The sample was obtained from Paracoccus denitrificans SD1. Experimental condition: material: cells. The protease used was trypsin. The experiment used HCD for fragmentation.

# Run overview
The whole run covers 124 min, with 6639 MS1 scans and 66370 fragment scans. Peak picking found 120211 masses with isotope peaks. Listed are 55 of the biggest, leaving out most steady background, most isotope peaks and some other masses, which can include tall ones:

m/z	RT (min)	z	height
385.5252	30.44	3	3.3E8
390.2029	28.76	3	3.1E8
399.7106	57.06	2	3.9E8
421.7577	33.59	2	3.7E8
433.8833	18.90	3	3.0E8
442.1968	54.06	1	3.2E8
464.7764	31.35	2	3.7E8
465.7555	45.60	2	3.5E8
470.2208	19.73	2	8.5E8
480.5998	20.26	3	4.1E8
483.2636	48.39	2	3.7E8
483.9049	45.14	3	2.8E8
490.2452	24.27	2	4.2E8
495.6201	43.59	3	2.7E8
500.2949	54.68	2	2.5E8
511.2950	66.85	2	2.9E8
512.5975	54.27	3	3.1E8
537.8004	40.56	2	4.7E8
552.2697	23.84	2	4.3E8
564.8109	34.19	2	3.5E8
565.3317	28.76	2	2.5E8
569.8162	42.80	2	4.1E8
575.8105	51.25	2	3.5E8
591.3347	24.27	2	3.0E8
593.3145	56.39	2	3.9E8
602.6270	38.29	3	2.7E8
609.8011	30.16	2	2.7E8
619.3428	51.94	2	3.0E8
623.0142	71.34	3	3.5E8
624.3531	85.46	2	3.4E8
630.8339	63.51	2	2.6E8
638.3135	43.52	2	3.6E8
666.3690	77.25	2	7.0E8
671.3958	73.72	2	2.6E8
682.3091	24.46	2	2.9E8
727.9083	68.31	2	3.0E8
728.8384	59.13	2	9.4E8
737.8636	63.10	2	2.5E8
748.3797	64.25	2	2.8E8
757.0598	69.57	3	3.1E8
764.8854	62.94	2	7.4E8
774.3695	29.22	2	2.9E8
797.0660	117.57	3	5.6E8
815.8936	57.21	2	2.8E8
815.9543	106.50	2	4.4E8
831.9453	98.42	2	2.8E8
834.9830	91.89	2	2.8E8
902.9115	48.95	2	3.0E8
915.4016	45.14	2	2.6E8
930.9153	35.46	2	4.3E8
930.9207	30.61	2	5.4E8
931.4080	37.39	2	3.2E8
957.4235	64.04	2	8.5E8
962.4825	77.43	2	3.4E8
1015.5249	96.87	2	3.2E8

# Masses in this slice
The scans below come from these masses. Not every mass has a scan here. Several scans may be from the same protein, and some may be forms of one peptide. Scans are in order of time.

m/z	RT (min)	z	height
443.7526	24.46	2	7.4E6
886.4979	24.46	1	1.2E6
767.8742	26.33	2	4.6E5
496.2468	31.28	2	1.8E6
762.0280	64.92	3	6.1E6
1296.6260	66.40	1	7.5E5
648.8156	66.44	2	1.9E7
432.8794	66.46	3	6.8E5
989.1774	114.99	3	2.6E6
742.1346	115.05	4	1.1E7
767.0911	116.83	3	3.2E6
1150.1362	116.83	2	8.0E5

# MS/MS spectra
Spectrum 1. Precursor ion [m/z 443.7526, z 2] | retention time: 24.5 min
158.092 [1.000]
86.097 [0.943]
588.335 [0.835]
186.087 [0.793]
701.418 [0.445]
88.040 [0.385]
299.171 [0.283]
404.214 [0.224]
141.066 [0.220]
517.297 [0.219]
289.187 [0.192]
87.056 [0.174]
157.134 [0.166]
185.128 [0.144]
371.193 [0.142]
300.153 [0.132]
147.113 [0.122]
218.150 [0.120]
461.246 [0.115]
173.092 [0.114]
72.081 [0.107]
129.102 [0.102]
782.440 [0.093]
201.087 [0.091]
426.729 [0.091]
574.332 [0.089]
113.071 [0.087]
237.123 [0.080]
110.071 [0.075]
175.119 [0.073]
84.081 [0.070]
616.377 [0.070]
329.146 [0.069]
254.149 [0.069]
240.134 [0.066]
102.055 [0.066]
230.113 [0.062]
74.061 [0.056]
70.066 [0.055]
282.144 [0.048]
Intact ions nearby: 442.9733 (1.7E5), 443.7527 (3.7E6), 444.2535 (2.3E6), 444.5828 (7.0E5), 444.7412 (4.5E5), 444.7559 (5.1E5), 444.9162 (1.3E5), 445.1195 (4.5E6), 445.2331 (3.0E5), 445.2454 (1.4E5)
Plausible peptides:
1. NAIAIDAAK [0.99]
Source protein: Type I secretion outer membrane protein, TolC family (Pden_2727, A1B5L7)
Assignments:
158.092 [1.000] "a2"
86.097 [0.943] "Imm-L/I"
588.335 [0.835] "y6"
186.087 [0.793] "b2"
701.418 [0.445] "y7"
88.040 [0.385] "Imm-D"
299.171 [0.283] "b3"
404.214 [0.224] "y4"
141.066 [0.220] "none"
517.297 [0.219] "y5"
289.187 [0.192] "y3"
87.056 [0.174] "a1"
157.134 [0.166] "int(AI-28)"
185.128 [0.144] "int(AI)"
371.193 [0.142] "int(AIDA)"
300.153 [0.132] "int(AID)"
147.113 [0.122] "y1"
218.150 [0.120] "y2"
461.246 [0.115] "none"
173.092 [0.114] "none"
72.081 [0.107] "none"
129.102 [0.102] "y1-18"
782.440 [0.093] "none"
201.087 [0.091] "none"
426.729 [0.091] "none"
574.332 [0.089] "none"
113.071 [0.087] "none"
237.123 [0.080] "none"
110.071 [0.075] "none"
175.119 [0.073] "none"
84.081 [0.070] "Imm-K-17"
616.377 [0.070] "none"
329.146 [0.069] "none"
254.149 [0.069] "none"
240.134 [0.066] "none"
102.055 [0.066] "none"
230.113 [0.062] "none"
74.061 [0.056] "none"
70.066 [0.055] "none"
282.144 [0.048] "b3-17"

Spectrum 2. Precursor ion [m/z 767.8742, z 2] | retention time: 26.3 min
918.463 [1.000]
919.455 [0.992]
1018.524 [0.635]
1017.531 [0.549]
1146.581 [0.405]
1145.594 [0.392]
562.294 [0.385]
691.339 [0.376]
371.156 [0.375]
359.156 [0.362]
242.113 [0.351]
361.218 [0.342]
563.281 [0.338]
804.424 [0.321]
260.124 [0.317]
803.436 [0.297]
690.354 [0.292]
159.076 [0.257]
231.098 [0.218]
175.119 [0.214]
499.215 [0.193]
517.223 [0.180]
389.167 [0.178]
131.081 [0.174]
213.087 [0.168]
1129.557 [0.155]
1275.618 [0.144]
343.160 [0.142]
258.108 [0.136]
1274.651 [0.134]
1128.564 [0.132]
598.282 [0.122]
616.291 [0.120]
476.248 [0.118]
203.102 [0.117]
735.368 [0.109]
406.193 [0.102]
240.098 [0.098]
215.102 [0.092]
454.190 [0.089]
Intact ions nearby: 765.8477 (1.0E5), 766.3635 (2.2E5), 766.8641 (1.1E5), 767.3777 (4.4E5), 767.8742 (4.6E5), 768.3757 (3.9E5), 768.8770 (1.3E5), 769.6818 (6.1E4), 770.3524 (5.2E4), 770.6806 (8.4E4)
Plausible peptides:
1. SATEQVDLQSN[Deamidated]SVR [0.98]
Source protein: Type I secretion outer membrane protein, TolC family (Pden_2727, A1B5L7)
Assignments:
918.463 [1.000] "none"
919.455 [0.992] "y8"
1018.524 [0.635] "y9"
1017.531 [0.549] "none"
1146.581 [0.405] "y10"
1145.594 [0.392] "none"
562.294 [0.385] "none"
691.339 [0.376] "y6"
371.156 [0.375] "b4-18"
359.156 [0.362] "int(TEQ)"
242.113 [0.351] "b3-18"
361.218 [0.342] "y3"
563.281 [0.338] "y5"
804.424 [0.321] "y7"
260.124 [0.317] "b3"
803.436 [0.297] "none"
690.354 [0.292] "none"
159.076 [0.257] "b2"
231.098 [0.218] "int(TE)"
175.119 [0.214] "y1"
499.215 [0.193] "b5-18"
517.223 [0.180] "b5"
389.167 [0.178] "b4"
131.081 [0.174] "a2"
213.087 [0.168] "int(TE-18)"
1129.557 [0.155] "y10-17"
1275.618 [0.144] "y11"
343.160 [0.142] "int(QVD)"
258.108 [0.136] "int(EQ)"
1274.651 [0.134] "none"
1128.564 [0.132] "y10-18"
598.282 [0.122] "b6-18"
616.291 [0.120] "b6"
476.248 [0.118] "y4"
203.102 [0.117] "int(TE-28)"
735.368 [0.109] "none"
406.193 [0.102] "none"
240.098 [0.098] "int(EQ-18)"
215.102 [0.092] "int(VD)"
454.190 [0.089] "none"

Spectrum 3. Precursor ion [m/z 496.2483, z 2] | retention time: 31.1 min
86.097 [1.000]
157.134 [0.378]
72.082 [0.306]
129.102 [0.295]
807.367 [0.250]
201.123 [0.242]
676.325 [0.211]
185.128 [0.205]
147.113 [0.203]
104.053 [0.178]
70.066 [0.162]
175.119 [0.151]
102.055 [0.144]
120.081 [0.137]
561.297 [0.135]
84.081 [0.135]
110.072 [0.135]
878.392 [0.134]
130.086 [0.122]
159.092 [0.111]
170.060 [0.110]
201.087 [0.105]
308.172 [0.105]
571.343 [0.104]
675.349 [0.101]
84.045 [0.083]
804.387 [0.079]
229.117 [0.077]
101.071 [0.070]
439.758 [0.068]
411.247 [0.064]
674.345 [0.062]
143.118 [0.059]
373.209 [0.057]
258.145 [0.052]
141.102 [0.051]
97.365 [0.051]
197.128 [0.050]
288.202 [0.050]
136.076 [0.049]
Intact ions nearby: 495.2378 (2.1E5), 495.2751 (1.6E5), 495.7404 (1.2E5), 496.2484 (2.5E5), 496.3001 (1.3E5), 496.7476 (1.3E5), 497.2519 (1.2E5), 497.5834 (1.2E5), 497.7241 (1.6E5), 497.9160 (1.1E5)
Plausible peptides:
1. ALMDGSEIR [0.99]
Source protein: Histidine ammonia-lyase (hutH, A1AZX9)
Assignments:
86.097 [1.000] "Imm-L/I"
157.134 [0.378] "a2"
72.082 [0.306] "none"
129.102 [0.295] "none"
807.367 [0.250] "y7"
201.123 [0.242] "none"
676.325 [0.211] "y6"
185.128 [0.205] "b2"
147.113 [0.203] "none"
104.053 [0.178] "Imm-M"
70.066 [0.162] "none"
175.119 [0.151] "y1"
102.055 [0.144] "Imm-E"
120.081 [0.137] "none"
561.297 [0.135] "y5"
84.081 [0.135] "none"
110.072 [0.135] "none"
878.392 [0.134] "none"
130.086 [0.122] "none"
159.092 [0.111] "none"
170.060 [0.110] "none"
201.087 [0.105] "none"
308.172 [0.105] "none"
571.343 [0.104] "none"
675.349 [0.101] "none"
84.045 [0.083] "Imm-E-18"
804.387 [0.079] "none"
229.117 [0.077] "none"
101.071 [0.070] "none"
439.758 [0.068] "none"
411.247 [0.064] "none"
674.345 [0.062] "none"
143.118 [0.059] "none"
373.209 [0.057] "none"
258.145 [0.052] "none"
141.102 [0.051] "none"
97.365 [0.051] "none"
197.128 [0.050] "none"
288.202 [0.050] "y2"
136.076 [0.049] "none"

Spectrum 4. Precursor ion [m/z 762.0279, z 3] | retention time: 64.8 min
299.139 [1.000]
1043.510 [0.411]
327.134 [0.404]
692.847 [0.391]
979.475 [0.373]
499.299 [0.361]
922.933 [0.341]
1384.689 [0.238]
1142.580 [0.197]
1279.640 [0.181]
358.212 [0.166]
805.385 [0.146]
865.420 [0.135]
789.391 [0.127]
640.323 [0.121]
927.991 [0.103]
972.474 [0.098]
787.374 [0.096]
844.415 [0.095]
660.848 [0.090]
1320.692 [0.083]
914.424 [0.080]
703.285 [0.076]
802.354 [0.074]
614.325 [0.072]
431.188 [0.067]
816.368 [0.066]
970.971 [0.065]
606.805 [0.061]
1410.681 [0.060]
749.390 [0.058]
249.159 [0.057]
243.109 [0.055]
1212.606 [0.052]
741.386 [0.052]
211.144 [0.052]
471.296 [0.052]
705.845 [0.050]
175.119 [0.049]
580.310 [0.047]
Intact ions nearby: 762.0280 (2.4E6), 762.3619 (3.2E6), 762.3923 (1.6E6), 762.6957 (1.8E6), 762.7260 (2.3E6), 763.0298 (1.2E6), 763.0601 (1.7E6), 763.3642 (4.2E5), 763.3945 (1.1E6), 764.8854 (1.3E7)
Plausible peptides: unknown

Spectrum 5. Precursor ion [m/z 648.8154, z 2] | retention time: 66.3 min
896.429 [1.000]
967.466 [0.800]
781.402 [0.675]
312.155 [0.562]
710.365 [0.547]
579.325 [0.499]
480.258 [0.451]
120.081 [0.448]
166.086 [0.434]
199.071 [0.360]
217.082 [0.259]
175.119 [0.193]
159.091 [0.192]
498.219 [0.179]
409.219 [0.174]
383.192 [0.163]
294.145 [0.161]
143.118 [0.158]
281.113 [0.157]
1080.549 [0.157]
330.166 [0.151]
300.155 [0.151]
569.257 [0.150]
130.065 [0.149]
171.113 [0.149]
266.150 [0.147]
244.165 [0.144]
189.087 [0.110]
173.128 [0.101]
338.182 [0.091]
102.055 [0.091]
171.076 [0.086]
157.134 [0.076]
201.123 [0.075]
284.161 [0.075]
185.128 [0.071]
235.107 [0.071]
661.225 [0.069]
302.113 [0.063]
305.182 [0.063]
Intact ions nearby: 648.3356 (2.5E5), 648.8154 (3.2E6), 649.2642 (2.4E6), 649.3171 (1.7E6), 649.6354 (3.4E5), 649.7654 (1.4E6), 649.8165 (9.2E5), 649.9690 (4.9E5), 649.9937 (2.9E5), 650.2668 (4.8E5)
Plausible peptides:
1. ESLADAMVAAYR [0.99]
Source protein: Type I secretion outer membrane protein, TolC family (Pden_2727, A1B5L7)
Assignments:
896.429 [1.000] "y8"
967.466 [0.800] "y9"
781.402 [0.675] "y7"
312.155 [0.562] "b3-18"
710.365 [0.547] "y6"
579.325 [0.499] "y5"
480.258 [0.451] "y4"
120.081 [0.448] "none"
166.086 [0.434] "none"
199.071 [0.360] "b2-18"
217.082 [0.259] "b2"
175.119 [0.193] "y1"
159.091 [0.192] "none"
498.219 [0.179] "b5-18"
409.219 [0.174] "y3"
383.192 [0.163] "b4-18"
294.145 [0.161] "none"
143.118 [0.158] "int(VA-28)"
281.113 [0.157] "none"
1080.549 [0.157] "y10"
330.166 [0.151] "b3"
300.155 [0.151] "int(LAD)"
569.257 [0.150] "b6-18"
130.065 [0.149] "none"
171.113 [0.149] "int(VA)"
266.150 [0.147] "none"
244.165 [0.144] "none"
189.087 [0.110] "a2"
173.128 [0.101] "int(SL-28)"
338.182 [0.091] "y2"
102.055 [0.091] "a1"
171.076 [0.086] "none"
157.134 [0.076] "int(LA-28)"
201.123 [0.075] "int(SL)"
284.161 [0.075] "none"
185.128 [0.071] "int(LA)"
235.107 [0.071] "int(AY)"
661.225 [0.069] "none"
302.113 [0.063] "none"
305.182 [0.063] "none"

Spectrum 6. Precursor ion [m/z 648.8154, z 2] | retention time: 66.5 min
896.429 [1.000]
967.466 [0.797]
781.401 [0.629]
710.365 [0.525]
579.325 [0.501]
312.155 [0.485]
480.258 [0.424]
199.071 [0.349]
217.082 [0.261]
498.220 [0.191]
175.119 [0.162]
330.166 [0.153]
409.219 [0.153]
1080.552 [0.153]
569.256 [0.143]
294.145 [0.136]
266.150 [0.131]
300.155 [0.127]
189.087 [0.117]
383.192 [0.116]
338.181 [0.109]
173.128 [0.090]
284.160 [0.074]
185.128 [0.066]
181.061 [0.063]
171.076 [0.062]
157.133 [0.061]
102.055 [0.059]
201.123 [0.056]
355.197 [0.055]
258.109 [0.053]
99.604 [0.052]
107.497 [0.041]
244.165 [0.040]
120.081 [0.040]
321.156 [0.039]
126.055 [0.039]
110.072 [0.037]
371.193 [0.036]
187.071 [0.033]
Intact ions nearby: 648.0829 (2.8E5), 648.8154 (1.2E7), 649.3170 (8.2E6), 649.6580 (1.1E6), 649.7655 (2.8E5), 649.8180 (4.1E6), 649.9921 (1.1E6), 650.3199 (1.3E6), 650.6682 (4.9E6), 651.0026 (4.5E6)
The same precursor as scan 5 and at about the same time. Shared peaks include scan 5's y3, y4, y5, y6, y7, y8, y9 and y10.
Plausible peptides:
1. ESLADAMVAAYR [0.99]
Source protein: Type I secretion outer membrane protein, TolC family (Pden_2727, A1B5L7)
Assignments:
896.429 [1.000] "y8"
967.466 [0.797] "y9"
781.401 [0.629] "y7"
710.365 [0.525] "y6"
579.325 [0.501] "y5"
312.155 [0.485] "b3-18"
480.258 [0.424] "y4"
199.071 [0.349] "b2-18"
217.082 [0.261] "b2"
498.220 [0.191] "b5-18"
175.119 [0.162] "y1"
330.166 [0.153] "b3"
409.219 [0.153] "y3"
1080.552 [0.153] "y10"
569.256 [0.143] "b6-18"
294.145 [0.136] "none"
266.150 [0.131] "none"
300.155 [0.127] "int(LAD)"
189.087 [0.117] "a2"
383.192 [0.116] "b4-18"
338.181 [0.109] "y2"
173.128 [0.090] "int(SL-28)"
284.160 [0.074] "none"
185.128 [0.066] "int(LA)"
181.061 [0.063] "none"
171.076 [0.062] "none"
157.133 [0.061] "int(LA-28)"
102.055 [0.059] "a1"
201.123 [0.056] "int(SL)"
355.197 [0.055] "none"
258.109 [0.053] "int(ADA)"
99.604 [0.052] "none"
107.497 [0.041] "none"
244.165 [0.040] "none"
120.081 [0.040] "none"
321.156 [0.039] "y2-17"
126.055 [0.039] "none"
110.072 [0.037] "none"
371.193 [0.036] "int(LADA)"
187.071 [0.033] "int(AD)"

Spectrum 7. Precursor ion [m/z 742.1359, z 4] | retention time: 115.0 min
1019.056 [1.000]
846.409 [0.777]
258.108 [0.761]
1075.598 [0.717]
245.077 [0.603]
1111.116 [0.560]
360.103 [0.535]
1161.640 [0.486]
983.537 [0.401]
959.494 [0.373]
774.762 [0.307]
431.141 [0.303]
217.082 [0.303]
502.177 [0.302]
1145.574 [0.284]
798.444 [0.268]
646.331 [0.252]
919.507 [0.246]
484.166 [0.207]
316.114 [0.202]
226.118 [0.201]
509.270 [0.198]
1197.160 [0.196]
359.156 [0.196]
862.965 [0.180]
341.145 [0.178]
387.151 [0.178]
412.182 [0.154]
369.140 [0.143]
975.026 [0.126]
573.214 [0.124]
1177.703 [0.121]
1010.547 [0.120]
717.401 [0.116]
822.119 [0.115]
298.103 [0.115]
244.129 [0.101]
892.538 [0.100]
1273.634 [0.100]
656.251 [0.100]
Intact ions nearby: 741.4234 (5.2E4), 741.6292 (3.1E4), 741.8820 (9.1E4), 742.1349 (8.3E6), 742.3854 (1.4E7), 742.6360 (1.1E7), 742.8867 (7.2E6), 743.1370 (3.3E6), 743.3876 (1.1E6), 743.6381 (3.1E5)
Plausible peptides:
1. AADEDAATALAQLRPVVQWIAEHSFQK [0.99]
Source protein: Type I secretion outer membrane protein, TolC family (Pden_2727, A1B5L7)
Assignments:
1019.056 [1.000] "y17^2"
846.409 [0.777] "y7"
258.108 [0.761] "b3"
1075.598 [0.717] "y18^2"
245.077 [0.603] "int(DE)"
1111.116 [0.560] "y19^2"
360.103 [0.535] "int(DED)"
1161.640 [0.486] "y20^2"
983.537 [0.401] "y16^2"
959.494 [0.373] "y8"
774.762 [0.307] "y20^3"
431.141 [0.303] "int(ADED)"
217.082 [0.303] "int(DE-28)"
502.177 [0.302] "b5"
1145.574 [0.284] "y9"
798.444 [0.268] "y21^3"
646.331 [0.252] "y5"
919.507 [0.246] "y15^2"
484.166 [0.207] "b5-18"
316.114 [0.202] "int(ADE)"
226.118 [0.201] "int(AAT-18)"
509.270 [0.198] "y4"
1197.160 [0.196] "y21^2"
359.156 [0.196] "a4"
862.965 [0.180] "y14^2"
341.145 [0.178] "none"
387.151 [0.178] "b4"
412.182 [0.154] "none"
369.140 [0.143] "b4-18"
975.026 [0.126] "y16-17^2"
573.214 [0.124] "b6"
1177.703 [0.121] "none"
1010.547 [0.120] "y17-17^2"
717.401 [0.116] "y18^3"
822.119 [0.115] "y22^3"
298.103 [0.115] "int(ADE-18)"
244.129 [0.101] "int(AAT)"
892.538 [0.100] "none"
1273.634 [0.100] "y10"
656.251 [0.100] "none"

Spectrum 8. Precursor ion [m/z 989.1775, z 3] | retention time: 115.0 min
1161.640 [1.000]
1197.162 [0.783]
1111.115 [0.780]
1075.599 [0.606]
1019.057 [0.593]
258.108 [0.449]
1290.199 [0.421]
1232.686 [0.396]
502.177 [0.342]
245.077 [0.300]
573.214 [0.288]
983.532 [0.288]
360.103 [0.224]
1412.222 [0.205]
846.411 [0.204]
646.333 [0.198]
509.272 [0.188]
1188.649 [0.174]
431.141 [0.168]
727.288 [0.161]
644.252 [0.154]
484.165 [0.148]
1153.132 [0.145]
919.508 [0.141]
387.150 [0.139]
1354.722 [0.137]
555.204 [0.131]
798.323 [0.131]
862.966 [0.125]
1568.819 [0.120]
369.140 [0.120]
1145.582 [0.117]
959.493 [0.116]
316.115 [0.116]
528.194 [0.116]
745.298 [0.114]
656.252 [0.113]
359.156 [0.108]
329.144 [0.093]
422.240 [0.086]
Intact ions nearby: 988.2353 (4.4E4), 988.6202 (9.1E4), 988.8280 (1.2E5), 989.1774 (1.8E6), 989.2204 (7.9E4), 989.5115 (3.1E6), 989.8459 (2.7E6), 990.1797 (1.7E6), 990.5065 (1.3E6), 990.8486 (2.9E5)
Same neutral mass as scan 7, in a different charge state and at about the same time. The peaks in common include that scan's y14^2, y15^2, y16^2, y17^2, y18^2, y19^2, y20^2 and y21^2.
Plausible peptides:
1. AADEDAATALAQLRPVVQWIAEHSFQK [0.99]
Source protein: Type I secretion outer membrane protein, TolC family (Pden_2727, A1B5L7)
Assignments:
1161.640 [1.000] "y20^2"
1197.162 [0.783] "y21^2"
1111.115 [0.780] "y19^2"
1075.599 [0.606] "y18^2"
1019.057 [0.593] "y17^2"
258.108 [0.449] "b3"
1290.199 [0.421] "y23^2"
1232.686 [0.396] "y22^2"
502.177 [0.342] "b5"
245.077 [0.300] "int(DE)"
573.214 [0.288] "b6"
983.532 [0.288] "y16^2"
360.103 [0.224] "int(DED)"
1412.222 [0.205] "y25^2"
846.411 [0.204] "y7"
646.333 [0.198] "y5"
509.272 [0.188] "y4"
1188.649 [0.174] "y21-17^2"
431.141 [0.168] "int(ADED)"
727.288 [0.161] "b8-18"
644.252 [0.154] "b7"
484.165 [0.148] "b5-18"
1153.132 [0.145] "y20-17^2"
919.508 [0.141] "y15^2"
387.150 [0.139] "b4"
1354.722 [0.137] "y24^2"
555.204 [0.131] "b6-18"
798.323 [0.131] "b9-18"
862.966 [0.125] "y14^2"
1568.819 [0.120] "y13"
369.140 [0.120] "b4-18"
1145.582 [0.117] "y9"
959.493 [0.116] "y8"
316.115 [0.116] "int(ADE)"
528.194 [0.116] "none"
745.298 [0.114] "b8"
656.252 [0.113] "none"
359.156 [0.108] "a4"
329.144 [0.093] "none"
422.240 [0.086] "y3"

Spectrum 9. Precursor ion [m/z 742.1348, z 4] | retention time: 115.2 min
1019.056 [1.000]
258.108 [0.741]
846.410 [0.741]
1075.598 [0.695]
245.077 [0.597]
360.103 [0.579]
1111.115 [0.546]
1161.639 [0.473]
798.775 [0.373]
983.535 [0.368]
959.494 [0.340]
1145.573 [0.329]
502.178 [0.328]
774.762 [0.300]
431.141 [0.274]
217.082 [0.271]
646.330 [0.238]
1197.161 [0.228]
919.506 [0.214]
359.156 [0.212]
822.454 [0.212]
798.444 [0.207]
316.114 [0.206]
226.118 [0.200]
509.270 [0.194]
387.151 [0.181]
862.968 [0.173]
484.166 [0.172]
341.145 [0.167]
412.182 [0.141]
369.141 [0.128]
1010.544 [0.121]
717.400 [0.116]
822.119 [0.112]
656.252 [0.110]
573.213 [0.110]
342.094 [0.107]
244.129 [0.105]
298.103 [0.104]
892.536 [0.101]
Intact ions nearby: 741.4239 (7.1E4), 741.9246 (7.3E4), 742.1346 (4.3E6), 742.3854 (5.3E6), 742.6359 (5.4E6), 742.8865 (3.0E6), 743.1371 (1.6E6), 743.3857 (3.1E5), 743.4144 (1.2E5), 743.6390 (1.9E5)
Same neutral mass as scan 8, at another charge and at about the same time. Shared peaks include that scan's y14^2, y15^2, y16^2, y17^2, y18^2, y19^2, y20^2 and y21^2.
Plausible peptides:
1. AADEDAATALAQLRPVVQWIAEHSFQK [0.99]
Source protein: Type I secretion outer membrane protein, TolC family (Pden_2727, A1B5L7)
Assignments:
1019.056 [1.000] "y17^2"
258.108 [0.741] "b3"
846.410 [0.741] "y7"
1075.598 [0.695] "y18^2"
245.077 [0.597] "int(DE)"
360.103 [0.579] "int(DED)"
1111.115 [0.546] "y19^2"
1161.639 [0.473] "y20^2"
798.775 [0.373] "y21^3 iso1"
983.535 [0.368] "y16^2"
959.494 [0.340] "y8"
1145.573 [0.329] "y9"
502.178 [0.328] "b5"
774.762 [0.300] "y20^3"
431.141 [0.274] "int(ADED)"
217.082 [0.271] "int(DE-28)"
646.330 [0.238] "y5"
1197.161 [0.228] "y21^2"
919.506 [0.214] "y15^2"
359.156 [0.212] "a4"
822.454 [0.212] "y22^3 iso1"
798.444 [0.207] "y21^3"
316.114 [0.206] "int(ADE)"
226.118 [0.200] "int(AAT-18)"
509.270 [0.194] "y4"
387.151 [0.181] "b4"
862.968 [0.173] "y14^2"
484.166 [0.172] "b5-18"
341.145 [0.167] "none"
412.182 [0.141] "none"
369.141 [0.128] "b4-18"
1010.544 [0.121] "y17-17^2"
717.400 [0.116] "y18^3"
822.119 [0.112] "y22^3"
656.252 [0.110] "none"
573.213 [0.110] "b6"
342.094 [0.107] "int(DED-18)"
244.129 [0.105] "int(AAT)"
298.103 [0.104] "int(ADE-18)"
892.536 [0.101] "none"

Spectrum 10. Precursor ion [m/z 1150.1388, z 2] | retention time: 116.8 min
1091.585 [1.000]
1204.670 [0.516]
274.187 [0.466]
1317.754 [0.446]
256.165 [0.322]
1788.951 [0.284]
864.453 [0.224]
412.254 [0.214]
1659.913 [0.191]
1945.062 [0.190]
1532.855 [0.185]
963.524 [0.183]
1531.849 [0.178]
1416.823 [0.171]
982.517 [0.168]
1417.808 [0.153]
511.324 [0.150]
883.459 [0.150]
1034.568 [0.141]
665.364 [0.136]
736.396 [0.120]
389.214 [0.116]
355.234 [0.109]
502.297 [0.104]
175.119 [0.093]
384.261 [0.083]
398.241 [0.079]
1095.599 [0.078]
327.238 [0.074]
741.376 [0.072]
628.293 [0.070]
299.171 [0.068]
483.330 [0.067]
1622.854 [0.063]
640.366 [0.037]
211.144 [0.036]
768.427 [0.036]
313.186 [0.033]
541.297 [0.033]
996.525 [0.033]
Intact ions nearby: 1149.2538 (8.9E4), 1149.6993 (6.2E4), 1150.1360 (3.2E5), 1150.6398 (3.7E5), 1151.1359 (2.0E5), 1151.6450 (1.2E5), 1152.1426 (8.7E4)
Plausible peptides:
1. AALVGVEQDVLLGAVQAYLDVR [0.99]
Source protein: Type I secretion outer membrane protein, TolC family (Pden_2727, A1B5L7)
Assignments:
1091.585 [1.000] "y10"
1204.670 [0.516] "y11"
274.187 [0.466] "y2"
1317.754 [0.446] "y12"
256.165 [0.322] "b3"
1788.951 [0.284] "y16"
864.453 [0.224] "y7"
412.254 [0.214] "b5"
1659.913 [0.191] "y15"
1945.062 [0.190] "y18"
1532.855 [0.185] "y14 iso1"
963.524 [0.183] "y8"
1531.849 [0.178] "y14"
1416.823 [0.171] "y13"
982.517 [0.168] "b10"
1417.808 [0.153] "b15-18"
511.324 [0.150] "b6"
883.459 [0.150] "b9"
1034.568 [0.141] "y9"
665.364 [0.136] "y5"
736.396 [0.120] "y6"
389.214 [0.116] "y3"
355.234 [0.109] "b4"
502.297 [0.104] "y4"
175.119 [0.093] "y1"
384.261 [0.083] "a5"
398.241 [0.079] "none"
1095.599 [0.078] "b11"
327.238 [0.074] "a4"
741.376 [0.072] "none"
628.293 [0.070] "none"
299.171 [0.068] "int(AVQ)"
483.330 [0.067] "a6"
1622.854 [0.063] "none"
640.366 [0.037] "b7"
211.144 [0.036] "none"
768.427 [0.036] "b8"
313.186 [0.033] "none"
541.297 [0.033] "none"
996.525 [0.033] "none"

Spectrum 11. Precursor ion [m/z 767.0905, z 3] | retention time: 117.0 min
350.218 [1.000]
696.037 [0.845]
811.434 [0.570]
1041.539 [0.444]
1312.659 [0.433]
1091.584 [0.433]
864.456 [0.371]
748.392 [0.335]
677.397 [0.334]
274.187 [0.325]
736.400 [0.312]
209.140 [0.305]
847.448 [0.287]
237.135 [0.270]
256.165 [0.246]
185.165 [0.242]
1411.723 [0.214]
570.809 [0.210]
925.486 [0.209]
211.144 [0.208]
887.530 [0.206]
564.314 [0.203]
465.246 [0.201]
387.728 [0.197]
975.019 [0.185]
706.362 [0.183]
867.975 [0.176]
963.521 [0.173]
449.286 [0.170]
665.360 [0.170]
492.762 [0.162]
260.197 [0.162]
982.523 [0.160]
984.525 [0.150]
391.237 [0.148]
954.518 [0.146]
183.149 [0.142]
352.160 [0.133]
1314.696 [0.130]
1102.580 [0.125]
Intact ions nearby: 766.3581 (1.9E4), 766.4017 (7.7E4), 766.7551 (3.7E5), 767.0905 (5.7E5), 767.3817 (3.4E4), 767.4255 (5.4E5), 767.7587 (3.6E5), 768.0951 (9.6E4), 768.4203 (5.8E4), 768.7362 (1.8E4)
Same neutral mass as scan 10, at another charge and at about the same time. Shared peaks include scan 10's b3, b10, y2, y5, y6, y7, y8 and y10.
Plausible peptides:
1. AALVGVEQDVLLGAVQAYLDVR [0.90]
Source protein: Type I secretion outer membrane protein, TolC family (Pden_2727, A1B5L7)
Assignments:
350.218 [1.000] "none"
696.037 [0.845] "none"
811.434 [0.570] "none"
1041.539 [0.444] "none"
1312.659 [0.433] "none"
1091.584 [0.433] "y10"
864.456 [0.371] "y7"
748.392 [0.335] "none"
677.397 [0.334] "none"
274.187 [0.325] "y2"
736.400 [0.312] "y6"
209.140 [0.305] "none"
847.448 [0.287] "none"
237.135 [0.270] "none"
256.165 [0.246] "b3"
185.165 [0.242] "none"
1411.723 [0.214] "none"
570.809 [0.210] "none"
925.486 [0.209] "none"
211.144 [0.208] "none"
887.530 [0.206] "none"
564.314 [0.203] "none"
465.246 [0.201] "none"
387.728 [0.197] "none"
975.019 [0.185] "none"
706.362 [0.183] "none"
867.975 [0.176] "none"
963.521 [0.173] "y8"
449.286 [0.170] "none"
665.360 [0.170] "y5"
492.762 [0.162] "none"
260.197 [0.162] "none"
982.523 [0.160] "b10"
984.525 [0.150] "none"
391.237 [0.148] "none"
954.518 [0.146] "a10"
183.149 [0.142] "none"
352.160 [0.133] "none"
1314.696 [0.130] "none"
1102.580 [0.125] "none"
Looks chimeric with: VIHVDLPIVGDVGHVLEDMLK (3+, m/z 766.75): y2 = 260.20, b3 = 350.22, y3 = 391.24, b4 = 449.29, b5 = 564.31, b6 = 677.40, y6 = 748.39, b8 = 887.53, y9 = 1041.54, y12 = 1312.66, y13 = 1411.72

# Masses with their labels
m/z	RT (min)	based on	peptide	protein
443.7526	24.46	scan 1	NAIAIDAAK	Type I secretion outer membrane protein, TolC family (A1B5L7)
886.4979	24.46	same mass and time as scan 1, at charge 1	NAIAIDAAK	Type I secretion outer membrane protein, TolC family (A1B5L7)
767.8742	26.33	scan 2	SATEQVDLQSN[Deamidated]SVR	Type I secretion outer membrane protein, TolC family (A1B5L7)
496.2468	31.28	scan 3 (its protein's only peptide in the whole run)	ALMDGSEIR	hutH (rests on one peptide)
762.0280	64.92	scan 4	unknown	-
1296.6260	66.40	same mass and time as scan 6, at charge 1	ESLADAMVAAYR	Type I secretion outer membrane protein, TolC family (A1B5L7)
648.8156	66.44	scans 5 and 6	ESLADAMVAAYR	Type I secretion outer membrane protein, TolC family (A1B5L7)
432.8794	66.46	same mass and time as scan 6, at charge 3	ESLADAMVAAYR	Type I secretion outer membrane protein, TolC family (A1B5L7)
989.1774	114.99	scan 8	AADEDAATALAQLRPVVQWIAEHSFQK	Type I secretion outer membrane protein, TolC family (A1B5L7)
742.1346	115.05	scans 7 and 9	AADEDAATALAQLRPVVQWIAEHSFQK	Type I secretion outer membrane protein, TolC family (A1B5L7)
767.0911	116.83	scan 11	AALVGVEQDVLLGAVQAYLDVR	Type I secretion outer membrane protein, TolC family (A1B5L7)
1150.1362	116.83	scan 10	AALVGVEQDVLLGAVQAYLDVR	Type I secretion outer membrane protein, TolC family (A1B5L7)

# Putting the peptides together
- Scans 1, 2, 5, 6, 7, 8, 9, 10 and 11: 5 peptides of Type I secretion outer membrane protein, TolC family (Pden_2727, A1B5L7). These scans cover residues 29-40, 54-80, 106-114 and 122-157 of its 464 residues.